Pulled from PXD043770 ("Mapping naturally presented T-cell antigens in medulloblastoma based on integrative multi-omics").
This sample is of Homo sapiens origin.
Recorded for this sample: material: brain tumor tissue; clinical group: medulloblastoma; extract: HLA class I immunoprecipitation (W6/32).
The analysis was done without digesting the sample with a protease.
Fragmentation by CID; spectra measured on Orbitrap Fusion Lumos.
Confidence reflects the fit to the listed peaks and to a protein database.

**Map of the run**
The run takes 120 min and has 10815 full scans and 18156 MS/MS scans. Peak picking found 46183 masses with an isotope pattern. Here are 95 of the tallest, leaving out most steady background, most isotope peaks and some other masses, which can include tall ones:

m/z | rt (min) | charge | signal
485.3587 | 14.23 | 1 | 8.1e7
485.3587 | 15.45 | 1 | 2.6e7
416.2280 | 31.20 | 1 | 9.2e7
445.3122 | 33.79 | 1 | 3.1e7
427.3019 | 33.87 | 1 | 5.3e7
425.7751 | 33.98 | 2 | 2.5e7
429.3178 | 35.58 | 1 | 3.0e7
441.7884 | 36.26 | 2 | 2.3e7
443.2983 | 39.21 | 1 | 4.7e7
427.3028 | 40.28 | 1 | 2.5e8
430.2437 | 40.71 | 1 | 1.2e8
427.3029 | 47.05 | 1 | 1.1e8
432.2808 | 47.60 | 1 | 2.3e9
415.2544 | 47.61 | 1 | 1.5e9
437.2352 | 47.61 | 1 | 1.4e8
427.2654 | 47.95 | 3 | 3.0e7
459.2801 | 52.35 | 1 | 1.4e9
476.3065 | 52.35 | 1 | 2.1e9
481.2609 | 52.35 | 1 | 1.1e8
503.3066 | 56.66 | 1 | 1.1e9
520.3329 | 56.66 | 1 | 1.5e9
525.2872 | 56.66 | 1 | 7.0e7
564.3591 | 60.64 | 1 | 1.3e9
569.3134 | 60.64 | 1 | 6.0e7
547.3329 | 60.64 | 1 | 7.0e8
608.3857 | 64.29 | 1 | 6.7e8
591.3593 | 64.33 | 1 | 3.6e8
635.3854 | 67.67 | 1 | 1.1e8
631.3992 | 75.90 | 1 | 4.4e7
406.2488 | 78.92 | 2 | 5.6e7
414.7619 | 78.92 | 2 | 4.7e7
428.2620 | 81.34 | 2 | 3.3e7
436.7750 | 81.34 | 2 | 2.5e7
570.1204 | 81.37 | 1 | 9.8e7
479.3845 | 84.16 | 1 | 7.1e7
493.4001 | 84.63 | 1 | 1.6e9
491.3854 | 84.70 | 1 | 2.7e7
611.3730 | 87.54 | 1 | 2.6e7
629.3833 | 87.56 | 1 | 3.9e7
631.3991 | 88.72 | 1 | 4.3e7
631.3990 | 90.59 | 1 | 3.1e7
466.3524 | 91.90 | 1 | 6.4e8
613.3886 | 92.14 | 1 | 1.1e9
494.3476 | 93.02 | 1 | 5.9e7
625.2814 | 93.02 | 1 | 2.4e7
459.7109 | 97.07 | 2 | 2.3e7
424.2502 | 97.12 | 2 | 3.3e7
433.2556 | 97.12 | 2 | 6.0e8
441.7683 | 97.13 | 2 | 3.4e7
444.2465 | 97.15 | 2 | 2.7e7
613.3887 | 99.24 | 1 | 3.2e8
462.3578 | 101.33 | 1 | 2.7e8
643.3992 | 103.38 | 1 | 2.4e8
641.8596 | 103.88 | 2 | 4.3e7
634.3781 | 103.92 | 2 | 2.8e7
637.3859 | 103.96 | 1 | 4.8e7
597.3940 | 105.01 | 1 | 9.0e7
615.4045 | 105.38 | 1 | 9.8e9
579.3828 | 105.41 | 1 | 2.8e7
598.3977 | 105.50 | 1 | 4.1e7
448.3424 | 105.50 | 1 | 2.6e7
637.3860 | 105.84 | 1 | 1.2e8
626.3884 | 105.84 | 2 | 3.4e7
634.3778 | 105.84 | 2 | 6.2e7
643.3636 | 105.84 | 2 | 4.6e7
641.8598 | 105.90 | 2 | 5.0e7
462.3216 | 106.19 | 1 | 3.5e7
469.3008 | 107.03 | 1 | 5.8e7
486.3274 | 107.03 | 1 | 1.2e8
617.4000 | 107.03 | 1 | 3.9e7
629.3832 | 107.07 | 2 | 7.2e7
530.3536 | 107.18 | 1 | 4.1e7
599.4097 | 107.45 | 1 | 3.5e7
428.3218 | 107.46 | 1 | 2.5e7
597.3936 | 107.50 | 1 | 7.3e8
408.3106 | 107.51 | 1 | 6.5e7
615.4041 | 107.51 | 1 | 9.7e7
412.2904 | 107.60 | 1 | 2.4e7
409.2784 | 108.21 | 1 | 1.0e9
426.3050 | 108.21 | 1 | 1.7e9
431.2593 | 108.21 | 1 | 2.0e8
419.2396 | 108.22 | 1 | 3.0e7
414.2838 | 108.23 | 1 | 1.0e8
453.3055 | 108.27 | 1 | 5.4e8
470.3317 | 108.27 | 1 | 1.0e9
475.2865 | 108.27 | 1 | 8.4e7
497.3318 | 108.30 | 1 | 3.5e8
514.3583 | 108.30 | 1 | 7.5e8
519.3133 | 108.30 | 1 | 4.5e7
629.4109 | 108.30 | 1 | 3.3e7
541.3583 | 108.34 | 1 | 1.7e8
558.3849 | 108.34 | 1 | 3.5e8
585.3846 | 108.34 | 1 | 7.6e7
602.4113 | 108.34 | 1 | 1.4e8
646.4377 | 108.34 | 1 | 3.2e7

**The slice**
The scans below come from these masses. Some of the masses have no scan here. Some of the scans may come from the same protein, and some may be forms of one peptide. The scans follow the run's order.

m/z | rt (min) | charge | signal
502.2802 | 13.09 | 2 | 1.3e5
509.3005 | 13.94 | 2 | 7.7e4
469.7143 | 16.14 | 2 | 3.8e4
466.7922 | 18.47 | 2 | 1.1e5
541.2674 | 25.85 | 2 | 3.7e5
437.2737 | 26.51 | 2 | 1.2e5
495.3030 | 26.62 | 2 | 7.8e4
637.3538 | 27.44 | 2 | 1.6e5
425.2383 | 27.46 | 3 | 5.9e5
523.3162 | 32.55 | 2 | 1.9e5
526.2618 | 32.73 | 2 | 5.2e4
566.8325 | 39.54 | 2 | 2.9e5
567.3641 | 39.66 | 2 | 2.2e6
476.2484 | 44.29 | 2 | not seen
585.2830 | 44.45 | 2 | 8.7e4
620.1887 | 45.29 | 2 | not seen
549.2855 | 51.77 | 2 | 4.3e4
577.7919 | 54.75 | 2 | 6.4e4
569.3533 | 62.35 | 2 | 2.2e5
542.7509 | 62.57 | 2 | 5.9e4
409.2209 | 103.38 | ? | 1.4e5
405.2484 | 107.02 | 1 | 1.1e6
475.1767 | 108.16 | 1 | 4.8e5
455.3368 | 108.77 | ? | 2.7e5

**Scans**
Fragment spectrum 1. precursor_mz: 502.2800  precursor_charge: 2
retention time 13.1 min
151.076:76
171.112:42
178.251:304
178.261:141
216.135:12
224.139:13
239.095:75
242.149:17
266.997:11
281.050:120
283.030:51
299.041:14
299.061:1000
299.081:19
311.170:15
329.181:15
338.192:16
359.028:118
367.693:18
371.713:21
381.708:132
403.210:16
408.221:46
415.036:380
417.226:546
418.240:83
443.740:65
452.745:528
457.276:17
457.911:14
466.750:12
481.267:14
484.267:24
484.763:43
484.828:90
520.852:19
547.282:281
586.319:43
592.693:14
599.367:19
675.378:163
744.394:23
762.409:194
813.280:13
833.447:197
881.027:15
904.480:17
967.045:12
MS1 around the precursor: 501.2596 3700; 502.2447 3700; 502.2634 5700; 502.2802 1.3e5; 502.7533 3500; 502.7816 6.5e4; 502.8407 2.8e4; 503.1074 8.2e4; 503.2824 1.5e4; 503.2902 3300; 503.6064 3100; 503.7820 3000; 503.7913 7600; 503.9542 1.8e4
Leading candidate: VAASKERSGV (confidence 0.99)
Source protein: Histone H1.4 (H1-4, P10412) (or a close relative)
Ions assigned:
417.226	y8++
452.745	y9++
547.282	y5+
833.447	y8+
762.409	y7+
675.378	y6+
381.708	y7++
418.240	y4+
443.740	b9++
408.221	y8-H2O++
586.319	b6+
171.112	b2+
744.394	y7-H2O+
371.713	b7++
904.480	y9+
457.276	b5+
242.149	b3+
338.192	y6++
311.170	b4-H2O+
329.181	b4+
224.139	b3-H2O+
216.135	int SK

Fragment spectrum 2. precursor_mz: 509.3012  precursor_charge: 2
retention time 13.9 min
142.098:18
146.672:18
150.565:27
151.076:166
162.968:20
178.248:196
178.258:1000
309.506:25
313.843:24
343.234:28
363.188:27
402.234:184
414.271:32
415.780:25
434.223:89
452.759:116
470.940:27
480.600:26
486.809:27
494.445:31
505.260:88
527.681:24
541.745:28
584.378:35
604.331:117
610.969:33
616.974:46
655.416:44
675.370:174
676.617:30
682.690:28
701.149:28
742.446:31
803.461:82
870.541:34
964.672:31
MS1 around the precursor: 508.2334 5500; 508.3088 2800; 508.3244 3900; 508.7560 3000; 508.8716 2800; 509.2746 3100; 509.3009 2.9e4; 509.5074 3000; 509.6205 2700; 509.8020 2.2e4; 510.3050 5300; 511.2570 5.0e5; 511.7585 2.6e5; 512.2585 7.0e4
Leading candidate: ITKAVAASKE (confidence 0.99)
Source protein: Histone H1.4 (H1-4, P10412) (or a close relative)
Ions assigned:
402.234	y8++
675.370	y7+
604.331	y6+
452.759	y9++
434.223	y4+
505.260	y5+
803.461	y8+
655.416	b7+
584.378	b6+
870.541	b9+
414.271	b4+
742.446	b8+
343.234	b3+
363.188	y3+

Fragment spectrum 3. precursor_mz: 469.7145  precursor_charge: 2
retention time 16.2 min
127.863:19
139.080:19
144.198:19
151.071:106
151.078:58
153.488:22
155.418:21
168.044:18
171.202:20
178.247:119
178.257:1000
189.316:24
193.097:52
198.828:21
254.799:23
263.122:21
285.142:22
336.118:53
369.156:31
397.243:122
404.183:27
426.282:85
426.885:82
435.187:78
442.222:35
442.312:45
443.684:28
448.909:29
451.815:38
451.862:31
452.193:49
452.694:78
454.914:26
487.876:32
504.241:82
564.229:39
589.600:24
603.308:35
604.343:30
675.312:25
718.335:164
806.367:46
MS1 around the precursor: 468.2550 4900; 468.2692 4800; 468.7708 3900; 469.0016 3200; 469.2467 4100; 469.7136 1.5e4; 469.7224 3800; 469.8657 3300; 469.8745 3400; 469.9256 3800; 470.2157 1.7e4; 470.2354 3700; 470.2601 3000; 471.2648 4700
Leading candidate: GYDVEKNN (confidence 0.95)
Source protein: Histone H1.4 (H1-4, P10412) (or a close relative)
Ions assigned:
718.335	y6+
504.241	y4+
435.187	b4+
336.118	b3+
193.097	a2+
806.367	b7+
564.229	b5+
603.308	y5+

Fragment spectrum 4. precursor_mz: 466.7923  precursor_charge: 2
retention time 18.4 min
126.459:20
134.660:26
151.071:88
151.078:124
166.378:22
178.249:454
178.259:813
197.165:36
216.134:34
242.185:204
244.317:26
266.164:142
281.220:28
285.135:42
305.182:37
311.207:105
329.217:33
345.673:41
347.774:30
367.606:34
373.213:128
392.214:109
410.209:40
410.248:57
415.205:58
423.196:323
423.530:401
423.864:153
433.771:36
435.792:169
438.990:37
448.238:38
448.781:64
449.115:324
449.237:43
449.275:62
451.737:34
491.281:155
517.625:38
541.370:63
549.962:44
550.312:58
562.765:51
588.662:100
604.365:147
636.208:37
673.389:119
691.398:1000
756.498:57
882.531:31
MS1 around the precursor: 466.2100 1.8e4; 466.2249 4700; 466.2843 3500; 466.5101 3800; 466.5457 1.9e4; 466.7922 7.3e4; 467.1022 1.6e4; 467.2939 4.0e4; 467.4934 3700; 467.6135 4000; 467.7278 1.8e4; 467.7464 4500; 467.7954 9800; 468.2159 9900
Leading candidate: LKSLVSKGT (confidence 0.50); alternatively IKSLVSKGT (confidence 0.50)
These differ only by I and L, which have the same mass.
Source protein: Histone H1.4 (H1-4, P10412) (or a close relative)
Ions assigned for the first candidate:
691.398	y7+
242.185	b2+
491.281	y5+
604.365	y6+
673.389	y7-H2O+
392.214	y4+
311.207	b3-H2O+
541.370	b5+
410.248	y8++
756.498	b7+
305.182	y3+
329.217	b3+

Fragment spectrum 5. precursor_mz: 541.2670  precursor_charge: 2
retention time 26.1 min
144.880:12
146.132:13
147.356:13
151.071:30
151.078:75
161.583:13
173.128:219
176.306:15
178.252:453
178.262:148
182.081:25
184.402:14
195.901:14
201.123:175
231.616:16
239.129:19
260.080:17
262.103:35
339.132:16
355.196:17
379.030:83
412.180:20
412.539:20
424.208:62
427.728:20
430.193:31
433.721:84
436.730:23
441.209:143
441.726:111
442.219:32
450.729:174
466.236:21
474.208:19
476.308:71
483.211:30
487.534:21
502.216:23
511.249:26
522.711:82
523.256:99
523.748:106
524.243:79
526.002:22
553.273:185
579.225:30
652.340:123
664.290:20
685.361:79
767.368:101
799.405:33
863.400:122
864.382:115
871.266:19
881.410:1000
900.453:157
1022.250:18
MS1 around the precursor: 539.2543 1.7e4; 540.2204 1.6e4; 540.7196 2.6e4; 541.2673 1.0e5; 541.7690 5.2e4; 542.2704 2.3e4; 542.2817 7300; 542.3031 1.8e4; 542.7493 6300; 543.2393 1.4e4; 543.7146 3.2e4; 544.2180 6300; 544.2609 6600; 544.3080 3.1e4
Leading candidate: TVNDVRNTY (confidence 0.99)
Source protein: Multimerin-1 (MMRN1, Q13201)
Ions assigned:
881.410	y7+
173.128	a2+
553.273	y4+
201.123	b2+
450.729	b8++
900.453	b8+
441.209	y7++
652.340	y5+
863.400	y7-H2O+
864.382	y7-NH3+
441.726	b8-H2O++
767.368	y6+
685.361	b6+
799.405	b7+
442.219	b8-NH3++
430.193	b4+
511.249	b5-H2O+
182.081	y1+
412.180	b4-H2O+

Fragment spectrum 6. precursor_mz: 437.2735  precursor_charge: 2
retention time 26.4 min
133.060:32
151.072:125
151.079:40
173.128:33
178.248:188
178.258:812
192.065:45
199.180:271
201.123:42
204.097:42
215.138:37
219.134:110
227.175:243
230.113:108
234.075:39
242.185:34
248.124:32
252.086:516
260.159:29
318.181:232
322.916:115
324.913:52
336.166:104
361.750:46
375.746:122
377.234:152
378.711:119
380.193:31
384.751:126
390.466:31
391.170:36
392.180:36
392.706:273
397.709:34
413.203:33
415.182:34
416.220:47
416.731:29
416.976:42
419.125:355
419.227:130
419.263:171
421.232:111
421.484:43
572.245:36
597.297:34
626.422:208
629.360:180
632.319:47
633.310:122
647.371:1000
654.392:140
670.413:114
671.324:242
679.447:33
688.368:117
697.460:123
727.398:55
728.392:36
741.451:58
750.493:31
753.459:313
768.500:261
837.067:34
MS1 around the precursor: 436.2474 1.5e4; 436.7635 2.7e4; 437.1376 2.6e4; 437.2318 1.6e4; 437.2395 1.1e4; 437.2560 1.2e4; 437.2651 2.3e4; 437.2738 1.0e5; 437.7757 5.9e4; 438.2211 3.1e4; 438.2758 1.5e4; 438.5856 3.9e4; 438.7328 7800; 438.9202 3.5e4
Leading candidate: LITKAVAAS (confidence 0.70)
Source protein: Histone H1.4 (H1-4, P10412) (or a close relative), if the peptide is right
Ions assigned:
647.371	y7+
199.180	a2+
768.500	b8+
227.175	b2+
626.422	b6+
629.360	y7-H2O+
384.751	b8++
697.460	b7+
375.746	b8-H2O++
230.113	y3-H2O+
679.447	b7-H2O+
248.124	y3+
750.493	b8-H2O+

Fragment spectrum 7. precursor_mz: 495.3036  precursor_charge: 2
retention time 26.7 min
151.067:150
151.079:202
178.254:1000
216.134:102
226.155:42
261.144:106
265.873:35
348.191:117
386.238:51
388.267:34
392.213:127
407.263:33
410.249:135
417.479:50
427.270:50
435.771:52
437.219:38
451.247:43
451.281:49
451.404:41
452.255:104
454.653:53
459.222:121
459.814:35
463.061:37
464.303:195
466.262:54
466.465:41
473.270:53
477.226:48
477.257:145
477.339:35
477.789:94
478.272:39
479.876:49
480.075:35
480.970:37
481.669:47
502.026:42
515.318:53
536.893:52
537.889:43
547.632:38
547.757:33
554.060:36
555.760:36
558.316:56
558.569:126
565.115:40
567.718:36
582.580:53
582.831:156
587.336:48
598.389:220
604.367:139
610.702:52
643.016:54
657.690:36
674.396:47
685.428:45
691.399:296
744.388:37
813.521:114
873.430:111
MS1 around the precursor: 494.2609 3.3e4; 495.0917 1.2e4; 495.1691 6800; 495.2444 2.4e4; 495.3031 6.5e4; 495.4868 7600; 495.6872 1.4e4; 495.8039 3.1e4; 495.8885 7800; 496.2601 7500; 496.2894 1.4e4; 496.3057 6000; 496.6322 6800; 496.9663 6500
Leading candidate: GLKSLVSKGT (confidence 0.50); alternatively GIKSLVSKGT (confidence 0.50)
These differ only by I and L, which have the same mass.
Source protein: Histone H1.4 (H1-4, P10412) (or a close relative)
Ions assigned for the first candidate:
691.399	y7+
598.389	b6+
604.367	y6+
410.249	y8++
392.213	y4+
813.521	b8+
473.270	y5-H2O+
435.771	b9++
386.238	b4+
587.336	y6-NH3+
685.428	b7+
407.263	b8++

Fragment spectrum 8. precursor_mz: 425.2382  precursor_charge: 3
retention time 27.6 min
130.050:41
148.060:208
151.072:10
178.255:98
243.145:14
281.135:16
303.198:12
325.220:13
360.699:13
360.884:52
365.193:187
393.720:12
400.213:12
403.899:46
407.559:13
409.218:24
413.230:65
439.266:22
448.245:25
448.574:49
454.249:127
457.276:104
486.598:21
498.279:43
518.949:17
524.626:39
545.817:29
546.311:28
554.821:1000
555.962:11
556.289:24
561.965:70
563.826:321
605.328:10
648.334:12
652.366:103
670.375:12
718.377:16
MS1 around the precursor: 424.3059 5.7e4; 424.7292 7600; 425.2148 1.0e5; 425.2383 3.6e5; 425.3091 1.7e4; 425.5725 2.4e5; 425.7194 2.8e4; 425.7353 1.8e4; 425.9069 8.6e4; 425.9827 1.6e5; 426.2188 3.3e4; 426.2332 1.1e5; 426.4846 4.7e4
Leading candidate: KNTLPTKETIE (confidence 0.90)
Source protein: Thymosin beta-10 (TMSB10, P63313)
Ions assigned:
554.821	b10-H2O++
563.826	b10++
148.060	y1+
457.276	b4+
498.279	b9-H2O++
130.050	y1-H2O+
448.245	b8-NH3++
409.218	y7++
439.266	b4-H2O+
243.145	b2+
670.375	int PTKETI
400.213	y7-H2O++

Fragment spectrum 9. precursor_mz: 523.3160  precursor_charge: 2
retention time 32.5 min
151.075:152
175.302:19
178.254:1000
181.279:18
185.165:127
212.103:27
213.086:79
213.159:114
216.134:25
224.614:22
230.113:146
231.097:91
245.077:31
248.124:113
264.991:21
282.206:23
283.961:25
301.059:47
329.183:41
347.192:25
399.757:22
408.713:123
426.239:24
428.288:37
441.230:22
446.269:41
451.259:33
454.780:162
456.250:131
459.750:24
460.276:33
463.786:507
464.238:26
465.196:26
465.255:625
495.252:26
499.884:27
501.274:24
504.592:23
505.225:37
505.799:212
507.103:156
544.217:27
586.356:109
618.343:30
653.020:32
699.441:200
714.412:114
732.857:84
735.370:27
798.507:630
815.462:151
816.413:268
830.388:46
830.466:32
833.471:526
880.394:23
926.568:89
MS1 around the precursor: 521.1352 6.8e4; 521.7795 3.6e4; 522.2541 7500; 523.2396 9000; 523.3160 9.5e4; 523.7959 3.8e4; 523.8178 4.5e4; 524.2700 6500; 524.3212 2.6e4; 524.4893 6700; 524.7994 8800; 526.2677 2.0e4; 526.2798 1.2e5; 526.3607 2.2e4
Leading candidate: LVSKGTLVQT (confidence 0.99)
Source protein: Histone H1.4 (H1-4, P10412) (or a close relative)
Ions assigned:
798.507	b8+
833.471	y8+
463.786	b9++
699.441	b7+
454.780	b9-H2O++
815.462	y8-H2O+
230.113	y2-H2O+
185.165	a2+
213.159	b2+
248.124	y2+
586.356	b6+
231.097	y2-NH3+
926.568	b9+
329.183	y3-H2O+
428.288	b4+
460.276	y4+
618.343	y6+
347.192	y3+
216.134	int SK
399.757	b8++

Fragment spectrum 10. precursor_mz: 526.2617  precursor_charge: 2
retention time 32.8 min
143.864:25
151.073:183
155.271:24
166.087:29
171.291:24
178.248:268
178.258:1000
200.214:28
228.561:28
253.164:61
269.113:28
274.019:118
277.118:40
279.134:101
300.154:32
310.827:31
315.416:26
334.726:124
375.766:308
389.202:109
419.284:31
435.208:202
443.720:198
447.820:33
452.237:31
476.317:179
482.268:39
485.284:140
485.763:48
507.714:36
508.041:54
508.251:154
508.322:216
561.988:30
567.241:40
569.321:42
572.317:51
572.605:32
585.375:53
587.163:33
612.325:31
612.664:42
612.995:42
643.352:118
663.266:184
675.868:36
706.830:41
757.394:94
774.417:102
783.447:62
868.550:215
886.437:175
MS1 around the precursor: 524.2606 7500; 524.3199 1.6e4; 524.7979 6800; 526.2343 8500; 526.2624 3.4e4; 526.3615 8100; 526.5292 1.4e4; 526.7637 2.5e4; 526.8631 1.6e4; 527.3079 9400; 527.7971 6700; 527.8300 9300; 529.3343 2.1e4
Leading candidate: TRNISANEF (confidence 0.99)
Source protein: 55 kDa erythrocyte membrane protein (MPP1, Q00013)
Ions assigned:
435.208	b8-NH3++
443.720	b8++
886.437	b8+
485.284	b4+
643.352	b6+
757.394	b7+
572.317	b5+
567.241	y5+
277.118	y2-H2O+
166.087	y1+

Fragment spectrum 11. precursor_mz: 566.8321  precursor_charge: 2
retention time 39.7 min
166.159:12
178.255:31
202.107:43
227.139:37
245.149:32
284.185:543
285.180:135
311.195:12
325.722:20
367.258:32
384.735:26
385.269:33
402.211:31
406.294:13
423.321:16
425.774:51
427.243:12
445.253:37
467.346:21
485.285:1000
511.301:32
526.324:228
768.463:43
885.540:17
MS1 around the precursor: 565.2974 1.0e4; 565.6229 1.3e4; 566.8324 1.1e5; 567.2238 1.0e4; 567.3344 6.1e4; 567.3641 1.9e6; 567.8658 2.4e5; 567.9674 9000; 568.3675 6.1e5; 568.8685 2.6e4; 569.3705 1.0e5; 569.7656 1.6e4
Leading candidate: SLVSKGTLVQT (confidence 0.60)
Source protein: Histone H1.4 (H1-4, P10412) (or a close relative), if the peptide is right
Ions assigned:
768.463	b8-H2O+
384.735	b8-H2O++
885.540	b9+

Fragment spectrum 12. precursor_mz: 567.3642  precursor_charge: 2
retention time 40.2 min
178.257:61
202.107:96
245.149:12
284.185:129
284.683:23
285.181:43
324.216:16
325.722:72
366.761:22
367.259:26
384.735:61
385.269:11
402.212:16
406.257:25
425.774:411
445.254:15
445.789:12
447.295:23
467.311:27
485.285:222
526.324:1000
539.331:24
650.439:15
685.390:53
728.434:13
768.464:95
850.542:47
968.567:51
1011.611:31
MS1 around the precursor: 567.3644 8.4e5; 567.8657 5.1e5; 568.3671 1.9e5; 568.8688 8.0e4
Leading candidate: unidentified

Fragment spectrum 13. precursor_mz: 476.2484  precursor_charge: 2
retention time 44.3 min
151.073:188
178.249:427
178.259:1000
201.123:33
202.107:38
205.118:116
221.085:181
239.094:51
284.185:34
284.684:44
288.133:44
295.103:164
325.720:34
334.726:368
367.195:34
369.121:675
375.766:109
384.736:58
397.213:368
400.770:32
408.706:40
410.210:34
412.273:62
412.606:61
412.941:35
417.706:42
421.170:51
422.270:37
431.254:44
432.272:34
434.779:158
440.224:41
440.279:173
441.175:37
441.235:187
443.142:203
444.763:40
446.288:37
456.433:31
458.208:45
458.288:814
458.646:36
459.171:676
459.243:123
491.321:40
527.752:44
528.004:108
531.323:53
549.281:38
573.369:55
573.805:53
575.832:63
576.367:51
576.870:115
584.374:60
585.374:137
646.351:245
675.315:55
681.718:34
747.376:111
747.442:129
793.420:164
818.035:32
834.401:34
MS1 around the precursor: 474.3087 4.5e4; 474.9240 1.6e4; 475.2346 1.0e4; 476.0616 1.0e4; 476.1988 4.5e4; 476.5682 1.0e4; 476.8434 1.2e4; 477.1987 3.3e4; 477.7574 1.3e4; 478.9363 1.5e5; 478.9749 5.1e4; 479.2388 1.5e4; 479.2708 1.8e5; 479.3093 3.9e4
Leading candidate: ASFDGRISV (confidence 0.90)
Source protein: Protein transport protein Sec31A (SEC31A, O94979)
Ions assigned:
397.213	y7++
646.351	y6+
793.420	y7+
205.118	y2+
747.376	b7+
531.323	y5+
421.170	b4+
288.133	b3-H2O+
417.706	b8++
408.706	b8-H2O++
834.401	b8+

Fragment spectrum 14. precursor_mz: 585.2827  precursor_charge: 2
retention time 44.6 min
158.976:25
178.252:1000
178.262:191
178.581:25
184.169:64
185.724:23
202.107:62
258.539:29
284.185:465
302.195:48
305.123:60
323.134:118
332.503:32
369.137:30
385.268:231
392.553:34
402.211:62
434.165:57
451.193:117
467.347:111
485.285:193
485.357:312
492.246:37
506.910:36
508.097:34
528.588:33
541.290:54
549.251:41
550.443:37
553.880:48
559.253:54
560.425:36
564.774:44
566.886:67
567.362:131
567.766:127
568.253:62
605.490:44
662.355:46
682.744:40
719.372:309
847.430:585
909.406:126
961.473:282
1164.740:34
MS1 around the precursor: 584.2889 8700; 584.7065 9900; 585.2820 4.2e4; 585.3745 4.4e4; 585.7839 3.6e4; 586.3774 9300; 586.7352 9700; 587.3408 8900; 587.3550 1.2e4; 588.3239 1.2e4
Leading candidate: no peptide assigned

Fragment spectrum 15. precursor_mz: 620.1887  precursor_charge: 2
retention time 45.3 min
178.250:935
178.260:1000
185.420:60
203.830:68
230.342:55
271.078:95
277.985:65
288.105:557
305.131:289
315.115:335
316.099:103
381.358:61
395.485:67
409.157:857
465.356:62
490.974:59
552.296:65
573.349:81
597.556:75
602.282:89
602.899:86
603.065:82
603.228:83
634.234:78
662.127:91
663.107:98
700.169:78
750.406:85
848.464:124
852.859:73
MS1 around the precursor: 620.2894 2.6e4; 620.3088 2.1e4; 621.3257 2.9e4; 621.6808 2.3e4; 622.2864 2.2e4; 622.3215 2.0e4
Leading candidate: unidentified

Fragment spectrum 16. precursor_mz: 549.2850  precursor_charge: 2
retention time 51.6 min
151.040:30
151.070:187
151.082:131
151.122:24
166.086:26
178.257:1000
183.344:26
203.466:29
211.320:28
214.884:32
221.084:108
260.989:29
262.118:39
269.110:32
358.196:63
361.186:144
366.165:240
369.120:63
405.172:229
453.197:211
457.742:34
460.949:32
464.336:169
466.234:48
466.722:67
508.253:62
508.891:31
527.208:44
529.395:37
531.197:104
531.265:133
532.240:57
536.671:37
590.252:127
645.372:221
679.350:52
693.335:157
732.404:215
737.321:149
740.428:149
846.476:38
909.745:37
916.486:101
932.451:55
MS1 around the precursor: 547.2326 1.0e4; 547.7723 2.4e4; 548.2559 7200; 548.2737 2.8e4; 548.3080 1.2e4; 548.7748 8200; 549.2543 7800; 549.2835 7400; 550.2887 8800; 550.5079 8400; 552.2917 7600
Leading candidate: IRFEVSPSY (confidence 0.98)
Source protein: SWI/SNF-related matrix-associated actin-dependent regulator of chromatin subfamily A member 1 (SMARCA1, P28370)
Ions assigned:
366.165	y3+
645.372	b5+
732.404	b6+
453.197	y4+
916.486	b8+
358.196	b6-NH3++
269.110	y2+

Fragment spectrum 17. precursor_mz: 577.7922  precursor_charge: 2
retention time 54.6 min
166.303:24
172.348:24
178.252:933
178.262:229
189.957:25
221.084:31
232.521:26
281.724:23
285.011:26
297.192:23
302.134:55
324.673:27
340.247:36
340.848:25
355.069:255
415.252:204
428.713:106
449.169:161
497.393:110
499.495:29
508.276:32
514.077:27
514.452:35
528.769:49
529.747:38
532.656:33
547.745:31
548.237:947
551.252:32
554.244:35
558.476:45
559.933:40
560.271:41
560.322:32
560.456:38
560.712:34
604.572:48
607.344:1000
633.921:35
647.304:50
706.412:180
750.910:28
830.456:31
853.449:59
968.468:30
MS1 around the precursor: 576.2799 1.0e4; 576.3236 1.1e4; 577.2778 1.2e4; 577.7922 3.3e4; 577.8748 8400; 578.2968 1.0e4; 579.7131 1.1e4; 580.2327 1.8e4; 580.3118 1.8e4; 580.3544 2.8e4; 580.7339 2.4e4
Leading candidate: LAPPEVVM(ox)DPA (confidence 0.99)
Source protein: GTP-binding nuclear protein Ran (RAN, P62826)
Ions assigned:
607.344	b6+
548.237	y5+
706.412	b7+
449.169	y4+
853.449	b8+
302.134	y3+
647.304	y6+
508.276	b5+
968.468	b9+

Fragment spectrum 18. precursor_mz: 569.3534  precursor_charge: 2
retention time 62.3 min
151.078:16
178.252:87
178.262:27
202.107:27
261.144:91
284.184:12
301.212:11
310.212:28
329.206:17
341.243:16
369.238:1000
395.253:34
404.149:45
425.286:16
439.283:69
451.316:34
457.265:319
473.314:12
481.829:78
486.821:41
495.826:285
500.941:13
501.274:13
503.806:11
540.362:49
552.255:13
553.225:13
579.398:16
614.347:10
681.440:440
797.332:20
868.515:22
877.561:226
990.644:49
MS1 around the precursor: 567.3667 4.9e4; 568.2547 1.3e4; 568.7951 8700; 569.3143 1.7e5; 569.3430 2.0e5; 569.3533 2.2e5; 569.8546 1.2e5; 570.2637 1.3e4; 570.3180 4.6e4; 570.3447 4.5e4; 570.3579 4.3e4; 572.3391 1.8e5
Leading candidate: LRQGLLPVLE (confidence 0.90)
Source protein: Apolipoprotein A-I (APOA1, P02647)
Ions assigned:
681.440	b6+
457.265	y4+
495.826	b9++
877.561	b8+
261.144	y2+
439.283	b8++
990.644	b9+
486.821	b9-H2O++
310.212	int LPV
868.515	y8+
503.806	y9-H2O++

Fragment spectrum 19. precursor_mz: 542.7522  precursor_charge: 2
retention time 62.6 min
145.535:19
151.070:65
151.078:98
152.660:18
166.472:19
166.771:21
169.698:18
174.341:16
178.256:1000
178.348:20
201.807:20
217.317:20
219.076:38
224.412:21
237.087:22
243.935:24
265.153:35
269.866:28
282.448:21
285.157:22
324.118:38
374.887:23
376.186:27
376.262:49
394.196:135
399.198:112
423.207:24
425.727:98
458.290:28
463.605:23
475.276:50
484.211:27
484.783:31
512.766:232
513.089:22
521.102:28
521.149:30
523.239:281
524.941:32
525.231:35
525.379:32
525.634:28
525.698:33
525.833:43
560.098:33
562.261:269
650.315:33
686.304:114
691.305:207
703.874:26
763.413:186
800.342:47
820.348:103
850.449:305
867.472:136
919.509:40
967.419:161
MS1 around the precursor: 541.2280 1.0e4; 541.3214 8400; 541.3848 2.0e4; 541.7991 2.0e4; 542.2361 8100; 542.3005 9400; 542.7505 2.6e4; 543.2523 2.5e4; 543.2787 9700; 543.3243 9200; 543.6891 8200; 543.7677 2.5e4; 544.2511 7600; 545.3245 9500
Leading candidate: GQVNYEEFV (confidence 0.99)
Source protein: Calmodulin-1 (CALM1, P0DP23) (or a close relative)
Ions assigned:
523.239	y4+
562.261	b5+
691.305	b6+
967.419	b8+
394.196	y3+
686.304	y5+
399.198	b4+
820.348	b7+
800.342	y6+
265.153	y2+
376.186	y3-H2O+
285.157	b3+

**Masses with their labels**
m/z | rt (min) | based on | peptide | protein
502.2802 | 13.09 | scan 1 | VAASKERSGV | H1-4 (or a close relative)
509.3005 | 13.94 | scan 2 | ITKAVAASKE | H1-4 (or a close relative)
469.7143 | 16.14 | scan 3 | GYDVEKNN | H1-4 (or a close relative)
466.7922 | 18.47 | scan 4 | LKSLVSKGT (I or L uncertain) | H1-4 (or a close relative)
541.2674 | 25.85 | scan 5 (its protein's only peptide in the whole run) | TVNDVRNTY | MMRN1 (rests on one peptide)
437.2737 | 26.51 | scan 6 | LITKAVAAS (uncertain) | H1-4 (or a close relative), if the peptide is right
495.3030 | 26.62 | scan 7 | GLKSLVSKGT (I or L uncertain) | H1-4 (or a close relative)
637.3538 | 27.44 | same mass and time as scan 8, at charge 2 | KNTLPTKETIE | TMSB10
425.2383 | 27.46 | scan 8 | KNTLPTKETIE | TMSB10
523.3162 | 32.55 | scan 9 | LVSKGTLVQT | H1-4 (or a close relative)
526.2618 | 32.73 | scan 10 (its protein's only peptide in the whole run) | TRNISANEF | MPP1 (rests on one peptide)
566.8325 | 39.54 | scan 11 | SLVSKGTLVQT (uncertain) | H1-4 (or a close relative), if the peptide is right
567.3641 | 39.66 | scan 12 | unassigned | -
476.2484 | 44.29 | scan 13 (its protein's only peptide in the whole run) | ASFDGRISV | SEC31A (rests on one peptide)
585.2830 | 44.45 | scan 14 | unassigned | -
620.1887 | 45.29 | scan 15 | unassigned | -
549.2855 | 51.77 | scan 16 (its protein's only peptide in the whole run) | IRFEVSPSY | SMARCA1 (rests on one peptide)
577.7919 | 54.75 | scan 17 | LAPPEVVM(ox)DPA | RAN
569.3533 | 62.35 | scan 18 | LRQGLLPVLE | APOA1
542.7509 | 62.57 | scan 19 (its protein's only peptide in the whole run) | GQVNYEEFV | CALM1 (or a close relative) (rests on one peptide)
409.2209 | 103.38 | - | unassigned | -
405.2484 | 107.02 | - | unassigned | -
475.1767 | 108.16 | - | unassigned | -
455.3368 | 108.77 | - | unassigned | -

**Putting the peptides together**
- Scans 1, 2, 3, 4, 7 and 9: 6 peptides of Histone H1.4 (H1-4, P10412). These scans cover residues 44-57, 70-77 and 83-96 of its 219 residues. Each could also come from a close relative. Scans 6 and 11 may belong here too.